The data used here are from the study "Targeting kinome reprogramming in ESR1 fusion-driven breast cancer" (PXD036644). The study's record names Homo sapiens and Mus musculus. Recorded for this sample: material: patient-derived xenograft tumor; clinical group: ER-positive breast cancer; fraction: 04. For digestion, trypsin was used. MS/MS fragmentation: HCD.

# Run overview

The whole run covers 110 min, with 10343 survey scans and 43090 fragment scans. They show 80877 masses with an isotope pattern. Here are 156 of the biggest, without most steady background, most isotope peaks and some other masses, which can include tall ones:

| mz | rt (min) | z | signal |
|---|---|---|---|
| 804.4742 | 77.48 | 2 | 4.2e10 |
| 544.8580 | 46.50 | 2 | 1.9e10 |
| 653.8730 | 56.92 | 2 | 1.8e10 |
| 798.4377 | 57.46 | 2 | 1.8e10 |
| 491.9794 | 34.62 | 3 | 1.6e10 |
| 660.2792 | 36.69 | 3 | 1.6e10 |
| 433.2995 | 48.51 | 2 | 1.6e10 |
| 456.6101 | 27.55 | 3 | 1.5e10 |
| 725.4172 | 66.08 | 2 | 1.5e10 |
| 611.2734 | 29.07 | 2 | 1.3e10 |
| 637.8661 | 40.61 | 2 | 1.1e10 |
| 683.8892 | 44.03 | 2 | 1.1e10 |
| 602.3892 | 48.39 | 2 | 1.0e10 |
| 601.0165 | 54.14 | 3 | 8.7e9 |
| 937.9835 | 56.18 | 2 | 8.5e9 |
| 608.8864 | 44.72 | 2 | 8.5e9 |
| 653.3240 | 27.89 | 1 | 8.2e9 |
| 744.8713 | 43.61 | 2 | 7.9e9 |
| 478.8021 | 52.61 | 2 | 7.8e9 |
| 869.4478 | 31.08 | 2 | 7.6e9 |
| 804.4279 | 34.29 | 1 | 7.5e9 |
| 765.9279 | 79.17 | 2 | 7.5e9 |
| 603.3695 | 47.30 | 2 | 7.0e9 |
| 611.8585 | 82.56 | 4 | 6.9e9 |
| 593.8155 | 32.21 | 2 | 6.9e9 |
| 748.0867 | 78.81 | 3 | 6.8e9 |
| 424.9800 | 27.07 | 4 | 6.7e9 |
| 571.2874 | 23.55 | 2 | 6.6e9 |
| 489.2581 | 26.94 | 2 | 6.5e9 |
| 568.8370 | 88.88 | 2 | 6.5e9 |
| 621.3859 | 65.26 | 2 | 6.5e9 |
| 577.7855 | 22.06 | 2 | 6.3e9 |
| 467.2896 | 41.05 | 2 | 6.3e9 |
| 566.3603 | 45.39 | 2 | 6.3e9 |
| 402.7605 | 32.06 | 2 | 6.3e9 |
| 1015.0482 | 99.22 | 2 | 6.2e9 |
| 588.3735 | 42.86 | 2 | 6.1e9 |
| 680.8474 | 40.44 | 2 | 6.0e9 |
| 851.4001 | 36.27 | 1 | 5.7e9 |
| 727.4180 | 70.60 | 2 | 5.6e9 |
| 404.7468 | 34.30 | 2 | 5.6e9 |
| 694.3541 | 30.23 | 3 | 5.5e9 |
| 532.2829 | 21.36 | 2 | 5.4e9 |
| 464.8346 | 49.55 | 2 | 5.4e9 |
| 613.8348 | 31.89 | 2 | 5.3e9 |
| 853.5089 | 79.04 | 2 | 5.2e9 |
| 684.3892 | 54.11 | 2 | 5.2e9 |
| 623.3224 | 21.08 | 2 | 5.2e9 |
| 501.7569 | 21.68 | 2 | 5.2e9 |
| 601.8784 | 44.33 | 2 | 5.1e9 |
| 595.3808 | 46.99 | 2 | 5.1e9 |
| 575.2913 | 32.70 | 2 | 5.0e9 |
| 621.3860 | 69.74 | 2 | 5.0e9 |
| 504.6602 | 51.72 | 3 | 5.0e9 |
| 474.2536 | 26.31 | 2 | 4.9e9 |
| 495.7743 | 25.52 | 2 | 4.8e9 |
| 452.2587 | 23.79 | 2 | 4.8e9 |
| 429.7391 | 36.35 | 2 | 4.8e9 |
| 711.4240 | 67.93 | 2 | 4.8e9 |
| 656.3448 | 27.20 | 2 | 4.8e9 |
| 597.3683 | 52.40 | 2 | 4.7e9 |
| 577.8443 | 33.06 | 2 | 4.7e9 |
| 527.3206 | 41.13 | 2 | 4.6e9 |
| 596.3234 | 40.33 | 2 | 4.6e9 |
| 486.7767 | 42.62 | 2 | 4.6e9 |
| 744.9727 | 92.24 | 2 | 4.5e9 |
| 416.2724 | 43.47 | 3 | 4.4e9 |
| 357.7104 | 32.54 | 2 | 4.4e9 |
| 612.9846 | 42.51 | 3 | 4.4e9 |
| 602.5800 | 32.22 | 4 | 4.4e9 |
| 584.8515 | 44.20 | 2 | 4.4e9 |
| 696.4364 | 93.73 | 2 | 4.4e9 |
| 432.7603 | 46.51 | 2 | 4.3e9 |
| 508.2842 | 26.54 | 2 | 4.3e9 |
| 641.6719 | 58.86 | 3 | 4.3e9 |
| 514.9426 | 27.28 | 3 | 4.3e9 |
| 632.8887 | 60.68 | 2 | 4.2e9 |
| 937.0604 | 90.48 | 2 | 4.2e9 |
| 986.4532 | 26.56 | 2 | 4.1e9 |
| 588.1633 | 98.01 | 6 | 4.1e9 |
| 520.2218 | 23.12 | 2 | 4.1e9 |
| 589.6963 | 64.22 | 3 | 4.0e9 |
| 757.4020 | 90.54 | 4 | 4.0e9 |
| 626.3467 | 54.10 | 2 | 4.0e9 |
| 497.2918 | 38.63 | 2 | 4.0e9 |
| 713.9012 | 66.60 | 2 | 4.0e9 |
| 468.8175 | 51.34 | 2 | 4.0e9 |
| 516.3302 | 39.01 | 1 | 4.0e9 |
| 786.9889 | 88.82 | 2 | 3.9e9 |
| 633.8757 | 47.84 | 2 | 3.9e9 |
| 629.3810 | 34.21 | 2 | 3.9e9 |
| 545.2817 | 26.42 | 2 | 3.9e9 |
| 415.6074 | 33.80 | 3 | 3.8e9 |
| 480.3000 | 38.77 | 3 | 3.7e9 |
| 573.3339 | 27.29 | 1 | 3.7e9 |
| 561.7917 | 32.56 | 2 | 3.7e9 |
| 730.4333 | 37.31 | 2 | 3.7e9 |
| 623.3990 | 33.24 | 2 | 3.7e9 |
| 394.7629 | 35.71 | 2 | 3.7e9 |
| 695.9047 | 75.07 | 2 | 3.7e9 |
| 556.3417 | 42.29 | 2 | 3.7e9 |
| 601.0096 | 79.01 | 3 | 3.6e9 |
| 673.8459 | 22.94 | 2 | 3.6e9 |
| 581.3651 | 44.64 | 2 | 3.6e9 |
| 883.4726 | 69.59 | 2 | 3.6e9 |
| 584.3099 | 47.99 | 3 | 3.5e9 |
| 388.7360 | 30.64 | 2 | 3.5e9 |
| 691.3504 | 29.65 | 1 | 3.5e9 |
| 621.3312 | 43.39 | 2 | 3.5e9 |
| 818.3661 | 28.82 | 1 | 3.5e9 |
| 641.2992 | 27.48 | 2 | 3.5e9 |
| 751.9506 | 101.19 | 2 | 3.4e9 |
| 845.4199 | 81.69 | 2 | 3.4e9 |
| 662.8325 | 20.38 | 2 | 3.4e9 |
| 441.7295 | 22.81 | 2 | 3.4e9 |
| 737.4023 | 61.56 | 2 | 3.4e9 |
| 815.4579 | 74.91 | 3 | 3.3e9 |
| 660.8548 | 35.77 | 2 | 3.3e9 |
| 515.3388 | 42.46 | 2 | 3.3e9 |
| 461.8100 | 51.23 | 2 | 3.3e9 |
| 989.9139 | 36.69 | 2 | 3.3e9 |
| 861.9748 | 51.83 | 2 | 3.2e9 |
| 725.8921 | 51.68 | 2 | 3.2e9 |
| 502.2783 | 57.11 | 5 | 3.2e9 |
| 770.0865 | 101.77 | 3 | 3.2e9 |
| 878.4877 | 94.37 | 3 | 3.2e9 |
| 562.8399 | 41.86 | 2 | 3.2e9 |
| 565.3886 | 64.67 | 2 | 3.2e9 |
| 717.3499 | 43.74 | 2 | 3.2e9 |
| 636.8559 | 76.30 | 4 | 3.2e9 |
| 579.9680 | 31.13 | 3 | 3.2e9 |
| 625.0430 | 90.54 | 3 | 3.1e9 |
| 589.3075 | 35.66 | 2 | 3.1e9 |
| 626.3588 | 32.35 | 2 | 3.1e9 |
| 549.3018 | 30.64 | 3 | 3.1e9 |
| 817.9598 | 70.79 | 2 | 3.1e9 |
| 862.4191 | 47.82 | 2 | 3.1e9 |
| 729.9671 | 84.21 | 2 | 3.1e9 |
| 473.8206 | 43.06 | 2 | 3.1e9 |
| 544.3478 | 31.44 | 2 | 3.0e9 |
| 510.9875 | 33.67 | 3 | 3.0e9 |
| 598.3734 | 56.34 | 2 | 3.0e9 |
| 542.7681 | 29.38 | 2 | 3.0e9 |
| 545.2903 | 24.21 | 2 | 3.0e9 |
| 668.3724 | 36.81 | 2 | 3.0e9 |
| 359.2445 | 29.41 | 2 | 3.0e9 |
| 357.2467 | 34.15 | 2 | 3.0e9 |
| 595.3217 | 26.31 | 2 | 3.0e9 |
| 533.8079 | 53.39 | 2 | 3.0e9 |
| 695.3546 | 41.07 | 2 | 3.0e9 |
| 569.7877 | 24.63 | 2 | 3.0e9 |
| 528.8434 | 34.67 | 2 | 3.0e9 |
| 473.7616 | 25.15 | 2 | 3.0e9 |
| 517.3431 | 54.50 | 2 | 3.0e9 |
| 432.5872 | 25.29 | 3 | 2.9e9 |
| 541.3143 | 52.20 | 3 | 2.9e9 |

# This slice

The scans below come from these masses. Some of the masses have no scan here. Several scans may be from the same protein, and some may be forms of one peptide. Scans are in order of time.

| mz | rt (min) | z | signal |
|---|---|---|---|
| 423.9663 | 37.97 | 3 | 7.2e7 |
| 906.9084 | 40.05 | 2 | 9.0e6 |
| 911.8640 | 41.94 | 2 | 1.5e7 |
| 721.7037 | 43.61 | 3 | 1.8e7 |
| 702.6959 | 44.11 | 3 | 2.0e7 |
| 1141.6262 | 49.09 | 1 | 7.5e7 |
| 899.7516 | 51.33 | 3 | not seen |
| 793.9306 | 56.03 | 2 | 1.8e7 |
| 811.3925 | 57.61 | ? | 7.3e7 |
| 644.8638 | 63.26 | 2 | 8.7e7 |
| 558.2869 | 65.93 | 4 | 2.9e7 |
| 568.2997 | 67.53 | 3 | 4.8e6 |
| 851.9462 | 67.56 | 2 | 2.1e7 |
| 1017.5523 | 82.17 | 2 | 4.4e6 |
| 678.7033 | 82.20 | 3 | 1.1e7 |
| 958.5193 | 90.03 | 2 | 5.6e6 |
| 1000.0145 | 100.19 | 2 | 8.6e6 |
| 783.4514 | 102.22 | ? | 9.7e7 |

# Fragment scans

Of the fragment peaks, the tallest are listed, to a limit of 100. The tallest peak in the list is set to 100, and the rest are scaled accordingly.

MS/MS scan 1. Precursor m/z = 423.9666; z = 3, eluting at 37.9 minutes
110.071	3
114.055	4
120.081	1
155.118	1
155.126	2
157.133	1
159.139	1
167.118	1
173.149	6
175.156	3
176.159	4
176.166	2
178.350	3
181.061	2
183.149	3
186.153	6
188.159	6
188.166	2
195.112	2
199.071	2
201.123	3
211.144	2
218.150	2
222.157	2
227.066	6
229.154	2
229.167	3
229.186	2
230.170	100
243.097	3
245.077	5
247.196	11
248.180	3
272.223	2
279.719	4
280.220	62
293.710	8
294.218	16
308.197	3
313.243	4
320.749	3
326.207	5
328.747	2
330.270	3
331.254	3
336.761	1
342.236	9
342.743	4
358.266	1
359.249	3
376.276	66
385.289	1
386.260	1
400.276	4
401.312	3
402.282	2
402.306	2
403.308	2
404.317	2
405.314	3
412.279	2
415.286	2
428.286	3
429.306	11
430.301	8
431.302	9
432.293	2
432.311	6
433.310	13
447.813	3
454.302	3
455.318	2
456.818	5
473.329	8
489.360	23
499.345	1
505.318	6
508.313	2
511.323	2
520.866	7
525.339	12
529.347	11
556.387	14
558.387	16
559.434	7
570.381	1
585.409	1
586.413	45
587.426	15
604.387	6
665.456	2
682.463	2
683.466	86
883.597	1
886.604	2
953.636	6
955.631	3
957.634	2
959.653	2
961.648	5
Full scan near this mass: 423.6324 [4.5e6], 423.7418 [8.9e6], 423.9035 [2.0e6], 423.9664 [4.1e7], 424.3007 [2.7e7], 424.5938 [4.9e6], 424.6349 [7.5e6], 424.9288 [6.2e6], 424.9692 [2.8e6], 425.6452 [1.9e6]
Ion assignments: 376.28 = y1, 473.33 = y2, 586.41 = y3, 293.71 = y3 2+, 358.27 = y1-H2O, 359.25 = y1-NH3, 455.32 = y2-H2O, 230.17 = intact tag
Candidate sequences:
* [+229.1629]-LRAILPK[+229.1629] isolated at M+1 0.90
Source protein: Ligand-dependent corepressor (LCOR, Q96JN0, Homo sapiens)

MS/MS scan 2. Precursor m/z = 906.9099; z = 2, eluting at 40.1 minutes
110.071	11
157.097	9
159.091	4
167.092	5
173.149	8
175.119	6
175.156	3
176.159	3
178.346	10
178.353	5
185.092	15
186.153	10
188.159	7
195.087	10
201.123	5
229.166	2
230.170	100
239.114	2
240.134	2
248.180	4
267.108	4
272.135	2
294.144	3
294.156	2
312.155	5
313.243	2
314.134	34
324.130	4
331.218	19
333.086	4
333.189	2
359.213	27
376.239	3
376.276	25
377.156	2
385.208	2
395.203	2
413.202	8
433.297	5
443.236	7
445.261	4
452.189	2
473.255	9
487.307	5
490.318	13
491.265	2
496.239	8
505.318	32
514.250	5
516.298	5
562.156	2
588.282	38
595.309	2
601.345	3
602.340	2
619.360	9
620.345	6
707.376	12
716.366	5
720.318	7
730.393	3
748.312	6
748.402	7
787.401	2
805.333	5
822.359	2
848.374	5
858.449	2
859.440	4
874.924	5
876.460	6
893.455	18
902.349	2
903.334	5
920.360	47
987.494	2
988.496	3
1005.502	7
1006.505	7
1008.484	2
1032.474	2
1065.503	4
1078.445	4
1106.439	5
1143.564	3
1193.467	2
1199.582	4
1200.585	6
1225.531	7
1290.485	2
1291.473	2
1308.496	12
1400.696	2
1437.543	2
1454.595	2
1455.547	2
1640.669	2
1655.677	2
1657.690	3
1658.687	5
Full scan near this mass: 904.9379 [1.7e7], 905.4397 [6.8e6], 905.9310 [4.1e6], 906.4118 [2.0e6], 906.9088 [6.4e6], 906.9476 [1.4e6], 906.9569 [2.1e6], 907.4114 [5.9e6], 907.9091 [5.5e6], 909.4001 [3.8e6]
Ion assignments: 376.28 = y1, 505.32 = y2, 620.35 = y3, 707.38 = y4, 893.46 = y5, 1008.48 = y6, 1065.50 = y7, 1225.53 = y8, 1454.60 = y10, 359.21 = b1, 473.26 = b2, 588.28 = b3, 748.31 = b4, 805.33 = b5, 920.36 = b6, 1106.44 = b7, 1193.47 = b8, 1308.50 = b9, 1437.54 = b10, 487.31 = y2-H2O, 902.35 = b6-H2O, 903.33 = b6-NH3, 1290.49 = b9-H2O, 1291.47 = b9-NH3, 331.22 = a1, 445.26 = a2, 720.32 = a4, 1078.45 = a7, 333.09 = internal DC[+57.0215]G, 159.09 = immonium W, 230.17 = intact tag
Candidate sequences:
* [+229.1629]-ENDC[+57.0215]GDWSDEK[+229.1629] 0.99
Source protein: Sortilin-related receptor (SORL1, Q92673, Homo sapiens)

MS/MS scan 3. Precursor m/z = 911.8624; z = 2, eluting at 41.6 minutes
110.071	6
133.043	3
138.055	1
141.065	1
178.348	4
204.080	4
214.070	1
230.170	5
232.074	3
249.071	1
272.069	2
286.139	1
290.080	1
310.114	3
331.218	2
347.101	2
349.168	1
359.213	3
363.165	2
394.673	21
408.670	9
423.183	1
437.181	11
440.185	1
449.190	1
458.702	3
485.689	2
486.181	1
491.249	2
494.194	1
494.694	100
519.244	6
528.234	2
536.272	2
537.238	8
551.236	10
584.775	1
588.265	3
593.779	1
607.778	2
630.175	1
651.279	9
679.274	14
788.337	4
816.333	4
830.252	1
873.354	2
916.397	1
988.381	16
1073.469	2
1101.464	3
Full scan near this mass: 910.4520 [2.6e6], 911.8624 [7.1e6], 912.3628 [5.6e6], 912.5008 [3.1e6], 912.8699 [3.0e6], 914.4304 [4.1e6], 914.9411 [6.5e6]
Ion assignments: none
Candidate sequences: no confident match

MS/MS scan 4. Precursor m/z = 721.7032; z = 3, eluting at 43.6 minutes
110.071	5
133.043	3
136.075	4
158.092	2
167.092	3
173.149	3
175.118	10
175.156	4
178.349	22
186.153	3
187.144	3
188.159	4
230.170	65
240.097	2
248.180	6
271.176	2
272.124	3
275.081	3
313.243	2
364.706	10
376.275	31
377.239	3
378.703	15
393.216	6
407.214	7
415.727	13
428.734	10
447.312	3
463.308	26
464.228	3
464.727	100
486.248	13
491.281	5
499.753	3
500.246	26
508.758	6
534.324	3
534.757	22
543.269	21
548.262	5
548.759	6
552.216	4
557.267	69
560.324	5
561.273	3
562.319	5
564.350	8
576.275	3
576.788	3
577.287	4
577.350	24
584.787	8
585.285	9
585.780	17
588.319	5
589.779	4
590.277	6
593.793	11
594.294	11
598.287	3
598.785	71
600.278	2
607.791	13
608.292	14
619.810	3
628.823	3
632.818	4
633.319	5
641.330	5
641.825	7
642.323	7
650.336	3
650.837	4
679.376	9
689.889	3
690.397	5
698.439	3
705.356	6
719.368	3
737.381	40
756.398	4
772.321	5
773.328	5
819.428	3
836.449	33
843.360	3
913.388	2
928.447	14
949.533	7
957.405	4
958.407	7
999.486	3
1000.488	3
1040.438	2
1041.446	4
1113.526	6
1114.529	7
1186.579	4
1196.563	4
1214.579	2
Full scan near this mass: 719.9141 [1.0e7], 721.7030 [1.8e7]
Ion assignments: 376.28 = y1, 463.31 = y2, 577.35 = y3, 737.38 = y4, 836.45 = y5, 949.53 = y6, 377.24 = b1, 491.28 = b2, 562.32 = b3, 756.40 = b4, 378.70 = b4 2+, 407.21 = b5 2+, 928.45 = b6, 464.73 = b6 2+, 999.49 = b7, 500.25 = b7 2+, 1113.53 = b8, 557.27 = b8 2+, 1214.58 = b9, 607.79 = b9 2+, 560.32 = y3-NH3, 719.37 = y4-H2O, 819.43 = y5-NH3, 548.26 = b8-H2O 2+, 548.76 = b8-NH3 2+, 1196.56 = b9-H2O, 598.79 = b9-H2O 2+, 705.36 = b11-NH3 2+, 534.32 = a3, 1186.58 = a9, 275.08 = internal C[+57.0215]N, 110.07 = immonium H, 133.04 = immonium C(cam), 230.17 = intact tag, 608.29 = b9 2+ iso1, 1000.49 = b7 iso1, 1114.53 = b8 iso1
Candidate sequences:
* [+229.1629]-FNAH[+57.0215]GDANTIVC[+57.0215]NSK[+229.1629] 0.90
Source protein: Galectin-1 (LGALS1, P09382, Homo sapiens)

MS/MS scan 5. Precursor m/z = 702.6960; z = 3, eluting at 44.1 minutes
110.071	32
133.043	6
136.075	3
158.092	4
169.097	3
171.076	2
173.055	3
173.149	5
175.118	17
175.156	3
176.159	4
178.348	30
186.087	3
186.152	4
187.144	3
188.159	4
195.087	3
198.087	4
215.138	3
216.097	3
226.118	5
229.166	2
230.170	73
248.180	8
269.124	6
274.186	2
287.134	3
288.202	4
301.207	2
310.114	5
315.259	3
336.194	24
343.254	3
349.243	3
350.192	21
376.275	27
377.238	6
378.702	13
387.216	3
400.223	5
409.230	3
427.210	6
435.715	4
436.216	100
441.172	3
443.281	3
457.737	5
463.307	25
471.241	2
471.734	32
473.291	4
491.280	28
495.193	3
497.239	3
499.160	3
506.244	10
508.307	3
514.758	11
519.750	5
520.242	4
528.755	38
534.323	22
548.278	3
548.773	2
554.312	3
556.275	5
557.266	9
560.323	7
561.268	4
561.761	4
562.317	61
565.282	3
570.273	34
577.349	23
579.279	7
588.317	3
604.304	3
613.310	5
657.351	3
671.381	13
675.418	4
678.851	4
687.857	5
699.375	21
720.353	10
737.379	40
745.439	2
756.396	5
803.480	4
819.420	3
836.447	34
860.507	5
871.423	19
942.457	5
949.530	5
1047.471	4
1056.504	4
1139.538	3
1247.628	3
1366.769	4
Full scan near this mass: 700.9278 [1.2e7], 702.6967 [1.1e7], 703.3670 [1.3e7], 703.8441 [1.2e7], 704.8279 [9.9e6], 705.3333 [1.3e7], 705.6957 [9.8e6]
Compared with scan 4, the neutral mass is about 57.02 Da lighter. The peaks in common include scan 4's b2, b3, y1, y2, y3, y4, y5 and y6. Shifted by that mass, divided by the ion's charge: that scan's b4 to 699.38, b4 2+ to 350.19, b5 2+ to 378.70, b6 to 871.42, b6 2+ to 436.22.
Ion assignments: 376.28 = y1, 463.31 = y2, 577.35 = y3, 737.38 = y4, 836.45 = y5, 949.53 = y6, 377.24 = b1, 491.28 = b2, 562.32 = b3, 699.38 = b4, 350.19 = b4 2+, 756.40 = b5, 378.70 = b5 2+, 871.42 = b6, 436.22 = b6 2+, 942.46 = b7, 471.73 = b7 2+, 1056.50 = b8, 528.76 = b8 2+, 579.28 = b9 2+, 560.32 = y3-NH3, 720.35 = y4-NH3, 819.42 = y5-NH3, 427.21 = b6-H2O 2+, 519.75 = b8-H2O 2+, 520.24 = b8-NH3 2+, 1139.54 = b9-H2O, 570.27 = b9-H2O 2+, 349.24 = a1, 534.32 = a3, 671.38 = a4, 158.09 = internal NA-CO, 173.06 = internal GD, 186.09 = internal NA, 187.14 = internal TI-CO, 195.09 = internal HG, 198.09 = internal NT-H2O, 215.14 = internal TI, 216.10 = internal NT, 269.12 = internal ANT-H2O, 287.13 = internal ANT, 310.11 = internal HGD, 110.07 = immonium H, 133.04 = immonium C(cam), 230.17 = intact tag
Candidate sequences:
* [+229.1629]-FNAHGDANTIVC[+57.0215]NSK[+229.1629] 0.99
Source protein: Galectin-1 (LGALS1, P09382, Homo sapiens)

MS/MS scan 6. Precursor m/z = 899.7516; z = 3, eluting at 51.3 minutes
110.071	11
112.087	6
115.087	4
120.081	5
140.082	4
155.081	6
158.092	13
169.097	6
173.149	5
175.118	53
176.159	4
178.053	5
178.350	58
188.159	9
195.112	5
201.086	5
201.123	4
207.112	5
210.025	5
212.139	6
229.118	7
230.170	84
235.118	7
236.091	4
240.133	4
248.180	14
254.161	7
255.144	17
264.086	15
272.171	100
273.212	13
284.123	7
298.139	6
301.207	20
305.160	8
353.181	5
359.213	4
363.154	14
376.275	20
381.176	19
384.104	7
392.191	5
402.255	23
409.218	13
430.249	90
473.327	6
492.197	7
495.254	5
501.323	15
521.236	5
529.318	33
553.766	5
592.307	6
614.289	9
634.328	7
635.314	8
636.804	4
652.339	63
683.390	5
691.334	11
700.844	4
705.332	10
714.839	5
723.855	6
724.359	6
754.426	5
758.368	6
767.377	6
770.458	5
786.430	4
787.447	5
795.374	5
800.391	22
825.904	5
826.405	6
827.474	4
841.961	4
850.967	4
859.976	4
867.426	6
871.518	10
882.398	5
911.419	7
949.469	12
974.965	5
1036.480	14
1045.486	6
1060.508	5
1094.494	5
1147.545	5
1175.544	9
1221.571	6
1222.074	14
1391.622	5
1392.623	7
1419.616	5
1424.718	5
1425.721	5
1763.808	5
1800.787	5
Ion assignments: none
Candidate sequences: not identified

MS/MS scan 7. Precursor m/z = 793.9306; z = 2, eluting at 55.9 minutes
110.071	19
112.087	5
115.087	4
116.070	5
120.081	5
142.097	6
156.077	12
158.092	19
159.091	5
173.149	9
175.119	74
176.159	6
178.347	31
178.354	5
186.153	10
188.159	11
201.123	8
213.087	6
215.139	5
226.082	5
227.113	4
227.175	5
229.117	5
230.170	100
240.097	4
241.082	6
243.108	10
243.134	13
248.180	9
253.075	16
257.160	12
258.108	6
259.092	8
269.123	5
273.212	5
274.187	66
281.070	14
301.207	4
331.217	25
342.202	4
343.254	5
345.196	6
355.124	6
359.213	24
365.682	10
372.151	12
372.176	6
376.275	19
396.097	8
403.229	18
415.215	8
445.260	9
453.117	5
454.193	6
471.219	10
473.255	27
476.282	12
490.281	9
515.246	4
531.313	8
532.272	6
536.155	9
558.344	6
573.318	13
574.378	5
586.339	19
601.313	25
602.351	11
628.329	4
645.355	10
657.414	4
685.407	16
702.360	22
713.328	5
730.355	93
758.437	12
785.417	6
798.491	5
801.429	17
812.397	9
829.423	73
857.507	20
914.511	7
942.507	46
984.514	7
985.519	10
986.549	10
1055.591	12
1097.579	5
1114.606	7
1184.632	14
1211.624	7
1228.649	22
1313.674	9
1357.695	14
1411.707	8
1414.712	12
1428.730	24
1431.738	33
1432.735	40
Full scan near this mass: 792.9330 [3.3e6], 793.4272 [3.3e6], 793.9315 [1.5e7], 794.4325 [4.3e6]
Ion assignments: 175.12 = y1, 274.19 = y2, 403.23 = y3, 532.27 = y4, 645.36 = y5, 758.44 = y6, 857.51 = y7, 986.55 = y8, 1114.61 = y9, 1228.65 = y10, 359.21 = b1, 473.26 = b2, 601.31 = b3, 730.36 = b4, 829.42 = b5, 942.51 = b6, 1055.59 = b7, 1184.63 = b8, 1313.67 = b9, 158.09 = y1-NH3, 257.16 = y2-NH3, 515.25 = y4-NH3, 628.33 = y5-NH3, 1097.58 = y9-NH3, 1211.62 = y10-NH3, 713.33 = b4-NH3, 812.40 = b5-NH3, 331.22 = a1, 445.26 = a2, 573.32 = a3, 702.36 = a4, 801.43 = a5, 914.51 = a6, 785.42 = p-NH3 2+, 201.12 = internal EV-CO, 215.14 = internal LE-CO, 227.18 = internal IL, 229.12 = internal EV, 240.10 = internal QE-H2O, 241.08 = internal EE-H2O, 243.11 = internal NQ, 243.13 = internal LE, 258.11 = internal QE, 259.09 = internal EE, 342.20 = internal EVI, 372.15 = internal NQE, 372.18 = internal LEE, 471.22 = internal NQEV, 112.09 = immonium R-NH3, 230.17 = intact tag
Candidate sequences:
* [+229.1629]-ENQEVILEEVR 0.99
Source protein: Sortilin-related receptor (SORL1, Q92673, Homo sapiens)

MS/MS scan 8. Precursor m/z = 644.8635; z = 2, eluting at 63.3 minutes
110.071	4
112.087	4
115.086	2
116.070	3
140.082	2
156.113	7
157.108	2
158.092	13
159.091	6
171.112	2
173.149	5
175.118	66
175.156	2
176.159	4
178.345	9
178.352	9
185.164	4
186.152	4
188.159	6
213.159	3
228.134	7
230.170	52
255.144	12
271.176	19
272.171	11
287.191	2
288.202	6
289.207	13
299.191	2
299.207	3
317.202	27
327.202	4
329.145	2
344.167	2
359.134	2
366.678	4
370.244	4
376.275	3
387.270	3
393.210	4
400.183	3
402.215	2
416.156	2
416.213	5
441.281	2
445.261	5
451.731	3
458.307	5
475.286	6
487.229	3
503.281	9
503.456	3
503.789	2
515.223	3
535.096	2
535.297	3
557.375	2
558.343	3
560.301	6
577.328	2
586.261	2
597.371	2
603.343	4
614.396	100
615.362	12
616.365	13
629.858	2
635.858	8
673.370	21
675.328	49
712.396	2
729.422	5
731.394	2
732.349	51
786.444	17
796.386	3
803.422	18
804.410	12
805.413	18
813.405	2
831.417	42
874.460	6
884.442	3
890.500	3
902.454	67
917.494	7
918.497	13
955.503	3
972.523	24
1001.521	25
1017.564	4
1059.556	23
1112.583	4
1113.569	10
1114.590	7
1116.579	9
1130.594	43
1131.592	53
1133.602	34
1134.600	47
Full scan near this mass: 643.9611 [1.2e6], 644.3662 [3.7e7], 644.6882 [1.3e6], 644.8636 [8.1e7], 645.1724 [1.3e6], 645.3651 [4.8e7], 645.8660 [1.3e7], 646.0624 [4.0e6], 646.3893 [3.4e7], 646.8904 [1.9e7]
Ion assignments: 175.12 = y1, 288.20 = y2, 387.27 = y3, 458.31 = y4, 557.38 = y5, 614.40 = y6, 729.42 = y7, 786.44 = y8, 972.52 = y9, 317.20 = b1, 503.28 = b2, 560.30 = b3, 675.33 = b4, 732.35 = b5, 831.42 = b6, 902.45 = b7, 1001.52 = b8, 157.11 = y1-H2O, 158.09 = y1-NH3, 271.18 = y2-NH3, 370.24 = y3-NH3, 441.28 = y4-NH3, 597.37 = y6-NH3, 299.19 = y6-NH3 2+, 712.40 = y7-NH3, 955.50 = y9-NH3, 813.41 = b6-H2O, 884.44 = b7-H2O, 289.21 = a1, 475.29 = a2, 803.42 = a6, 874.46 = a7, 635.86 = p-H2O 2+, 171.11 = internal VA, 185.16 = internal VL-CO, 213.16 = internal VL, 228.13 = internal GVA, 327.20 = internal GVAV, 329.15 = internal GDGV, 359.13 = internal WGD, 416.16 = internal WGDG, 112.09 = immonium R-NH3, 159.09 = immonium W, 230.17 = intact tag
Candidate sequences:
* [+229.1629]-SWGDGVAVLR 0.99
Source protein: Carnitine O-palmitoyltransferase 2, mitochondrial (CPT2, P23786, Homo sapiens)

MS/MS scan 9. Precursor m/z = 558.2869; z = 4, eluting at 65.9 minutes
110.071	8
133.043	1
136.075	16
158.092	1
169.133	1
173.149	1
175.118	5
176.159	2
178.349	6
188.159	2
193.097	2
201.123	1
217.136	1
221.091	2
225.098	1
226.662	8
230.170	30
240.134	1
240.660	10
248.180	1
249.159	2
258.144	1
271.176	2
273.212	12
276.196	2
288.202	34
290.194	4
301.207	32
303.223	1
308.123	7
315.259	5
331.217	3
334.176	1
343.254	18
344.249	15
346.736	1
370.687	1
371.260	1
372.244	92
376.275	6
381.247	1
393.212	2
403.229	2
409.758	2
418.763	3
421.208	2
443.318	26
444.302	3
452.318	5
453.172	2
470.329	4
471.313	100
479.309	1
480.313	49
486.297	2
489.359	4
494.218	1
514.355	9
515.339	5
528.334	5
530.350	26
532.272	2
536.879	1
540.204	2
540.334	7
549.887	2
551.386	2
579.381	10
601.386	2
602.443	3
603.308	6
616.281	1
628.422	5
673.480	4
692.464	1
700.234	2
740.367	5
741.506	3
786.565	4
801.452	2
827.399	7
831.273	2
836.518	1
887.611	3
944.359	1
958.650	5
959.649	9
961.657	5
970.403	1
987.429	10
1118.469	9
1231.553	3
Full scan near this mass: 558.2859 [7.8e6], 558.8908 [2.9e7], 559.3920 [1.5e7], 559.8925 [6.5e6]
Ion assignments: 175.12 = y1, 288.20 = y2, 403.23 = y3, 532.27 = y4, 603.31 = y5, 740.37 = y6, 370.69 = y6 2+, 827.40 = y7, 987.43 = y8, 494.22 = y8 2+, 1118.47 = y9, 1231.55 = y10, 616.28 = y10 2+, 343.25 = b1, 480.31 = b2, 240.66 = b2 2+, 579.38 = b3, 290.19 = b3 2+, 692.46 = b4, 346.74 = b4 2+, 836.52 = b6, 418.76 = b6 2+, 158.09 = y1-NH3, 271.18 = y2-NH3, 970.40 = y8-NH3, 381.25 = b5-H2O 2+, 409.76 = b6-H2O 2+, 315.26 = a1, 452.32 = a2, 551.39 = a3, 240.13 = internal LSG-H2O, 258.14 = internal LSG, 308.12 = internal SGY, 334.18 = internal GYL, 421.21 = internal LSGY, 453.17 = internal HAED, 110.07 = immonium H, 133.04 = immonium C(cam), 136.08 = immonium Y, 230.17 = intact tag
Candidate sequences:
* [+229.1629]-IHVLSGYLMC[+57.0215]SHAEDLR 0.99
Source protein: WD repeat-containing protein 26 (WDR26, Q9H7D7, Homo sapiens)

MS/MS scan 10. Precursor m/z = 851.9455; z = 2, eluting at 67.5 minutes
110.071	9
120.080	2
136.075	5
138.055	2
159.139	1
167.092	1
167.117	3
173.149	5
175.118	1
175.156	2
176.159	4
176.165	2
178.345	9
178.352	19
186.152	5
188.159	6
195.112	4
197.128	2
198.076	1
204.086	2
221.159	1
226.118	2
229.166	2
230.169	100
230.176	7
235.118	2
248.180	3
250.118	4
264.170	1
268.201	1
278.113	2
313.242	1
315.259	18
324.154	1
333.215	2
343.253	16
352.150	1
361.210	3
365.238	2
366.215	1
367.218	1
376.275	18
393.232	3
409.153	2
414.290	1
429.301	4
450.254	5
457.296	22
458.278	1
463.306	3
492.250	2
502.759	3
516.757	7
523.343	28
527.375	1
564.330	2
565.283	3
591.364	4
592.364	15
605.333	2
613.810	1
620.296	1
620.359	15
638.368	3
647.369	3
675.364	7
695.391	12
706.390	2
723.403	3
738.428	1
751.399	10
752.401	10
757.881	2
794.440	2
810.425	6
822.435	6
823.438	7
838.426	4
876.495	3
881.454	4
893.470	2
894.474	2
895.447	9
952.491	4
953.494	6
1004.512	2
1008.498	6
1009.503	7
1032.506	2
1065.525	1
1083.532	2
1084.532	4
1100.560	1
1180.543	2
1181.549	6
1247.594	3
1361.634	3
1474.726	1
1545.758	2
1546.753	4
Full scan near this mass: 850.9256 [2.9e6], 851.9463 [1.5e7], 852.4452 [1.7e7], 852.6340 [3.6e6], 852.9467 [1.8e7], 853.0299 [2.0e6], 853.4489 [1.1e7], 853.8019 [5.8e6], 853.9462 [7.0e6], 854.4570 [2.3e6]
Ion assignments: 376.28 = y1, 523.34 = y2, 638.37 = y3, 695.39 = y4, 810.43 = y5, 881.45 = y6, 952.49 = y7, 1083.53 = y8, 343.25 = b1, 457.30 = b2, 620.36 = b3, 751.40 = b4, 822.44 = b5, 893.47 = b6, 1008.50 = b7, 1065.53 = b8, 1180.54 = b9, 315.26 = a1, 429.30 = a2, 592.36 = a3, 723.40 = a4, 794.44 = a5, 409.15 = internal NYM, 120.08 = immonium F, 136.08 = immonium Y, 230.17 = intact tag, 1009.50 = b7 iso1
Candidate sequences:
* [+229.1629]-INYMAADGDFK[+229.1629] 0.99
Source protein: Galectin-1 (LGALS1, P09382, Homo sapiens)

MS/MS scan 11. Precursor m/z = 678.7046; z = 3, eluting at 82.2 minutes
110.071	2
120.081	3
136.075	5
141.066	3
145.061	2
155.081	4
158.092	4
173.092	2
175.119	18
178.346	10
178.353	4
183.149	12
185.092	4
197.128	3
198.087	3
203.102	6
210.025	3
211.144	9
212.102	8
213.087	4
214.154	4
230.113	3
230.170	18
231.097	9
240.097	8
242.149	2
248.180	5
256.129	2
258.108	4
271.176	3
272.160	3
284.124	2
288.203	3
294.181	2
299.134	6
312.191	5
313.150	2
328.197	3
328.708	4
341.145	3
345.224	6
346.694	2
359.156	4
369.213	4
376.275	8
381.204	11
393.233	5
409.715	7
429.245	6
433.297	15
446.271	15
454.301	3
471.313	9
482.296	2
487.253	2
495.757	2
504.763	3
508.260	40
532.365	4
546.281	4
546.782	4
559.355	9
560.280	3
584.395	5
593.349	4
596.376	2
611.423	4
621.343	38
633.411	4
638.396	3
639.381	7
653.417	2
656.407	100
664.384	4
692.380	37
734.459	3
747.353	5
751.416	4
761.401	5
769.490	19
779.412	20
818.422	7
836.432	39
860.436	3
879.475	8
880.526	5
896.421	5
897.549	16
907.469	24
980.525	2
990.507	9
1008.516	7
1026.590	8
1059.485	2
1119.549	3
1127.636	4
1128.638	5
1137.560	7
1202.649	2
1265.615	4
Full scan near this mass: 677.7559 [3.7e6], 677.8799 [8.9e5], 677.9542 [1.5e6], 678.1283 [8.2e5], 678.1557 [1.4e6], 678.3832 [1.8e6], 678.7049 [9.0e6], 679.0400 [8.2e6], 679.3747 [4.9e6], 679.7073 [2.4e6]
Ion assignments: 175.12 = y1, 288.20 = y2, 345.22 = y3, 446.27 = y4, 559.36 = y5, 656.41 = y6, 328.71 = y6 2+, 769.49 = y7, 897.55 = y8, 1026.59 = y9, 1127.64 = y10, 393.23 = b1, 508.26 = b2, 621.34 = b3, 692.38 = b4, 779.41 = b5, 836.43 = b6, 907.47 = b7, 1008.52 = b8, 1137.56 = b9, 1265.62 = b10, 158.09 = y1-NH3, 271.18 = y2-NH3, 328.20 = y3-NH3, 429.25 = y4-NH3, 638.40 = y6-H2O, 639.38 = y6-NH3, 880.53 = y8-NH3, 761.40 = b5-H2O, 818.42 = b6-H2O, 990.51 = b8-H2O, 1119.55 = b9-H2O, 593.35 = a3, 664.38 = a4, 751.42 = a5, 879.48 = a7, 980.53 = a8, 145.06 = internal SG, 155.08 = internal AT-H2O, 173.09 = internal AT, 183.15 = internal LP-CO, 203.10 = internal TE-CO, 211.14 = internal LP, 212.10 = internal GAT-H2O, 213.09 = internal TE-H2O, 214.15 = internal QL-CO, 230.11 = internal GAT, 231.10 = internal TE, 240.10 = internal EQ-H2O, 242.15 = internal QL, 258.11 = internal EQ, 272.16 = internal LAS, 294.18 = internal PLT-H2O, 312.19 = internal PLT, 341.15 = internal TEQ-H2O, 359.16 = internal TEQ, 369.21 = internal PLTG, 482.30 = internal PLTGL, 136.08 = immonium Y, 230.17 = intact tag, 1128.64 = y10 iso1
Candidate sequences:
* [+229.1629]-YDLASGATEQLPLTGLR 0.99
Source protein: Sortilin-related receptor (SORL1, Q92673, Homo sapiens)

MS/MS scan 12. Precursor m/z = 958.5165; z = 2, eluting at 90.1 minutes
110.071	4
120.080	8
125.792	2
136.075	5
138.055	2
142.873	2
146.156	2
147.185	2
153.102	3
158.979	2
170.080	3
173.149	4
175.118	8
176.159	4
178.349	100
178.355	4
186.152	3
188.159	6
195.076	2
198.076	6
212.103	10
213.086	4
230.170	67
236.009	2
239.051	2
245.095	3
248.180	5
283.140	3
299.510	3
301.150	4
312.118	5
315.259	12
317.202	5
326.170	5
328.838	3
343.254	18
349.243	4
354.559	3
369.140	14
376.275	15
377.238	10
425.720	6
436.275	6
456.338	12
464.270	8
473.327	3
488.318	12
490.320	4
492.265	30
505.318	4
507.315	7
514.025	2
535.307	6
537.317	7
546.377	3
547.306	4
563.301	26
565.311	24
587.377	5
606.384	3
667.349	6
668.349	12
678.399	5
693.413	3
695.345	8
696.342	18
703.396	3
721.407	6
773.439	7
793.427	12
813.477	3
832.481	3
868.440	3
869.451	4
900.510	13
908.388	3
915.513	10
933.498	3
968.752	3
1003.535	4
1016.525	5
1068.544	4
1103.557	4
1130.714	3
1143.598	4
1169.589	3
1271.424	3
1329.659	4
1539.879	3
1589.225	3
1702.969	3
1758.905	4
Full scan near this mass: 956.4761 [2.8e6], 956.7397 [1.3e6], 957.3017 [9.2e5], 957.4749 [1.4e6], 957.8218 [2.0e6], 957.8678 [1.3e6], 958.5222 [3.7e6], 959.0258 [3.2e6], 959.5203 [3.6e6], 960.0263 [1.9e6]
Ion assignments: 175.12 = y1, 488.32 = y4, 813.48 = y7, 900.51 = y8, 1143.60 = y10, 1329.66 = y12, 343.25 = b1, 456.34 = b2, 587.38 = b3, 773.44 = b5, 1016.53 = b7, 1103.56 = b8, 563.30 = y10-H2O 2+, 315.26 = a1, 230.17 = intact tag
Candidate sequences:
* [+229.1629]-LLMADQDSPLDLTVR 0.99
Source protein: Ligand-dependent corepressor (LCOR, Q96JN0, Homo sapiens)

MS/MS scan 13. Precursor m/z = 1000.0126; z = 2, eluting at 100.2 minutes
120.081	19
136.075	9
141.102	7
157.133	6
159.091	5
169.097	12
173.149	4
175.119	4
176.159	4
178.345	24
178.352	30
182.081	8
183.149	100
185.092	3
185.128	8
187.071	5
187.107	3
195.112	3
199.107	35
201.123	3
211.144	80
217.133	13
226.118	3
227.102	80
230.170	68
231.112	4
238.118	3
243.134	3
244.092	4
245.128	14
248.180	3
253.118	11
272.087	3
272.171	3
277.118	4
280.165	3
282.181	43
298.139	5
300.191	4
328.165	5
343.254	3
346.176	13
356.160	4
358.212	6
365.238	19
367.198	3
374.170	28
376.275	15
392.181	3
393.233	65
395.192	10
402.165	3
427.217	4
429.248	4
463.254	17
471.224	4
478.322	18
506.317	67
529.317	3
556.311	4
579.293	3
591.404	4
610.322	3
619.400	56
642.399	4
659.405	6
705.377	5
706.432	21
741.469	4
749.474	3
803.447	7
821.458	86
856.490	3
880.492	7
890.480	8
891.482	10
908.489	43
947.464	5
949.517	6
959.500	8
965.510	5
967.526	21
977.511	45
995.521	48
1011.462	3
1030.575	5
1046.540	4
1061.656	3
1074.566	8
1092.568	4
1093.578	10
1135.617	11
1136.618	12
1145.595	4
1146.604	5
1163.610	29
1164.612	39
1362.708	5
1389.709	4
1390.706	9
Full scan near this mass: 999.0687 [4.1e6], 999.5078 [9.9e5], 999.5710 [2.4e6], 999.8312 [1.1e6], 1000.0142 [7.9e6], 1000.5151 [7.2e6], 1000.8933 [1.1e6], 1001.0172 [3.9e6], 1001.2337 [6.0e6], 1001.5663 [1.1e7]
Ion assignments: 182.08 = y1, 253.12 = y2, 463.25 = y4, 610.32 = y5, 393.23 = b1, 506.32 = b2, 619.40 = b3, 706.43 = b4, 821.46 = b5, 908.49 = b6, 995.52 = b7, 1092.57 = b8, 1163.61 = b9, 1389.71 = b11, 803.45 = b5-H2O, 890.48 = b6-H2O, 977.51 = b7-H2O, 1074.57 = b8-H2O, 1145.60 = b9-H2O, 365.24 = a1, 478.32 = a2, 591.40 = a3, 880.49 = a6, 967.53 = a7, 1135.62 = a9, 282.18 = internal PLA, 298.14 = internal APE, 356.16 = internal PEF-H2O, 358.21 = internal FPL, 374.17 = internal PEF, 395.19 = internal PAPE, 429.25 = internal FPLA, 471.22 = internal PEFP, 120.08 = immonium F, 136.08 = immonium Y, 230.17 = intact tag, 1136.62 = a9 iso1, 1146.60 = b9-H2O iso1, 1164.61 = b9 iso1
Candidate sequences:
* [+229.1629]-YILSDSSPAPEFPLAY 0.99
Source protein: Carnitine O-palmitoyltransferase 2, mitochondrial (CPT2, P23786, Homo sapiens)

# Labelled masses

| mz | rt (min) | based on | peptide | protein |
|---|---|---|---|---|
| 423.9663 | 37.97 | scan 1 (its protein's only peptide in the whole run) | [+229.1629]-LRAILPK[+229.1629] isolated at M+1 | LCOR (rests on one peptide) |
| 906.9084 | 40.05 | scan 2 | [+229.1629]-ENDC[+57.0215]GDWSDEK[+229.1629] | SORL1 |
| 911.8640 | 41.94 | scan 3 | no label | - |
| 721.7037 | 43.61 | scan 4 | [+229.1629]-FNAH[+57.0215]GDANTIVC[+57.0215]NSK[+229.1629] | LGALS1 |
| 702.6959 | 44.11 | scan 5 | [+229.1629]-FNAHGDANTIVC[+57.0215]NSK[+229.1629] | LGALS1 |
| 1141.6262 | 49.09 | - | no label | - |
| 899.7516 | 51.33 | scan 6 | no label | - |
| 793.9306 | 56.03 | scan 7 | [+229.1629]-ENQEVILEEVR | SORL1 |
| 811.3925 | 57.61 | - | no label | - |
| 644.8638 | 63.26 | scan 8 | [+229.1629]-SWGDGVAVLR | CPT2 |
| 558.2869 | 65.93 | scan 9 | [+229.1629]-IHVLSGYLMC[+57.0215]SHAEDLR | WDR26 |
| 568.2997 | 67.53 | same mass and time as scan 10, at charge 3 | [+229.1629]-INYMAADGDFK[+229.1629] | LGALS1 |
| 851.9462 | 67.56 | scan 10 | [+229.1629]-INYMAADGDFK[+229.1629] | LGALS1 |
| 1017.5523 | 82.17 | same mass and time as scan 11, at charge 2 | [+229.1629]-YDLASGATEQLPLTGLR | SORL1 |
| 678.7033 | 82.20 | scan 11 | [+229.1629]-YDLASGATEQLPLTGLR | SORL1 |
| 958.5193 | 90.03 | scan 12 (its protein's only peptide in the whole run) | [+229.1629]-LLMADQDSPLDLTVR | LCOR (rests on one peptide) |
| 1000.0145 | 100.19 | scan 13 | [+229.1629]-YILSDSSPAPEFPLAY | CPT2 |
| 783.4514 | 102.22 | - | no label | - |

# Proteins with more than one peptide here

- Scans 1 and 12: 2 peptides of Ligand-dependent corepressor (LCOR, Q96JN0, Homo sapiens). These scans cover residues 56-70 and 292-298 of its 433 residues.
- Scans 2, 7 and 11: 3 peptides of Sortilin-related receptor (SORL1, Q92673, Homo sapiens). These scans cover residues 288-298, 772-788 and 1391-1401 of its 2214 residues.
- Scans 4, 5 and 10: 2 peptides of Galectin-1 (LGALS1, P09382, Homo sapiens). These scans cover residues 50-64 and 118-128 of its 135 residues.
- Scans 8 and 13: 2 peptides of Carnitine O-palmitoyltransferase 2, mitochondrial (CPT2, P23786, Homo sapiens). These scans cover residues 275-290 and 373-382 of its 658 residues.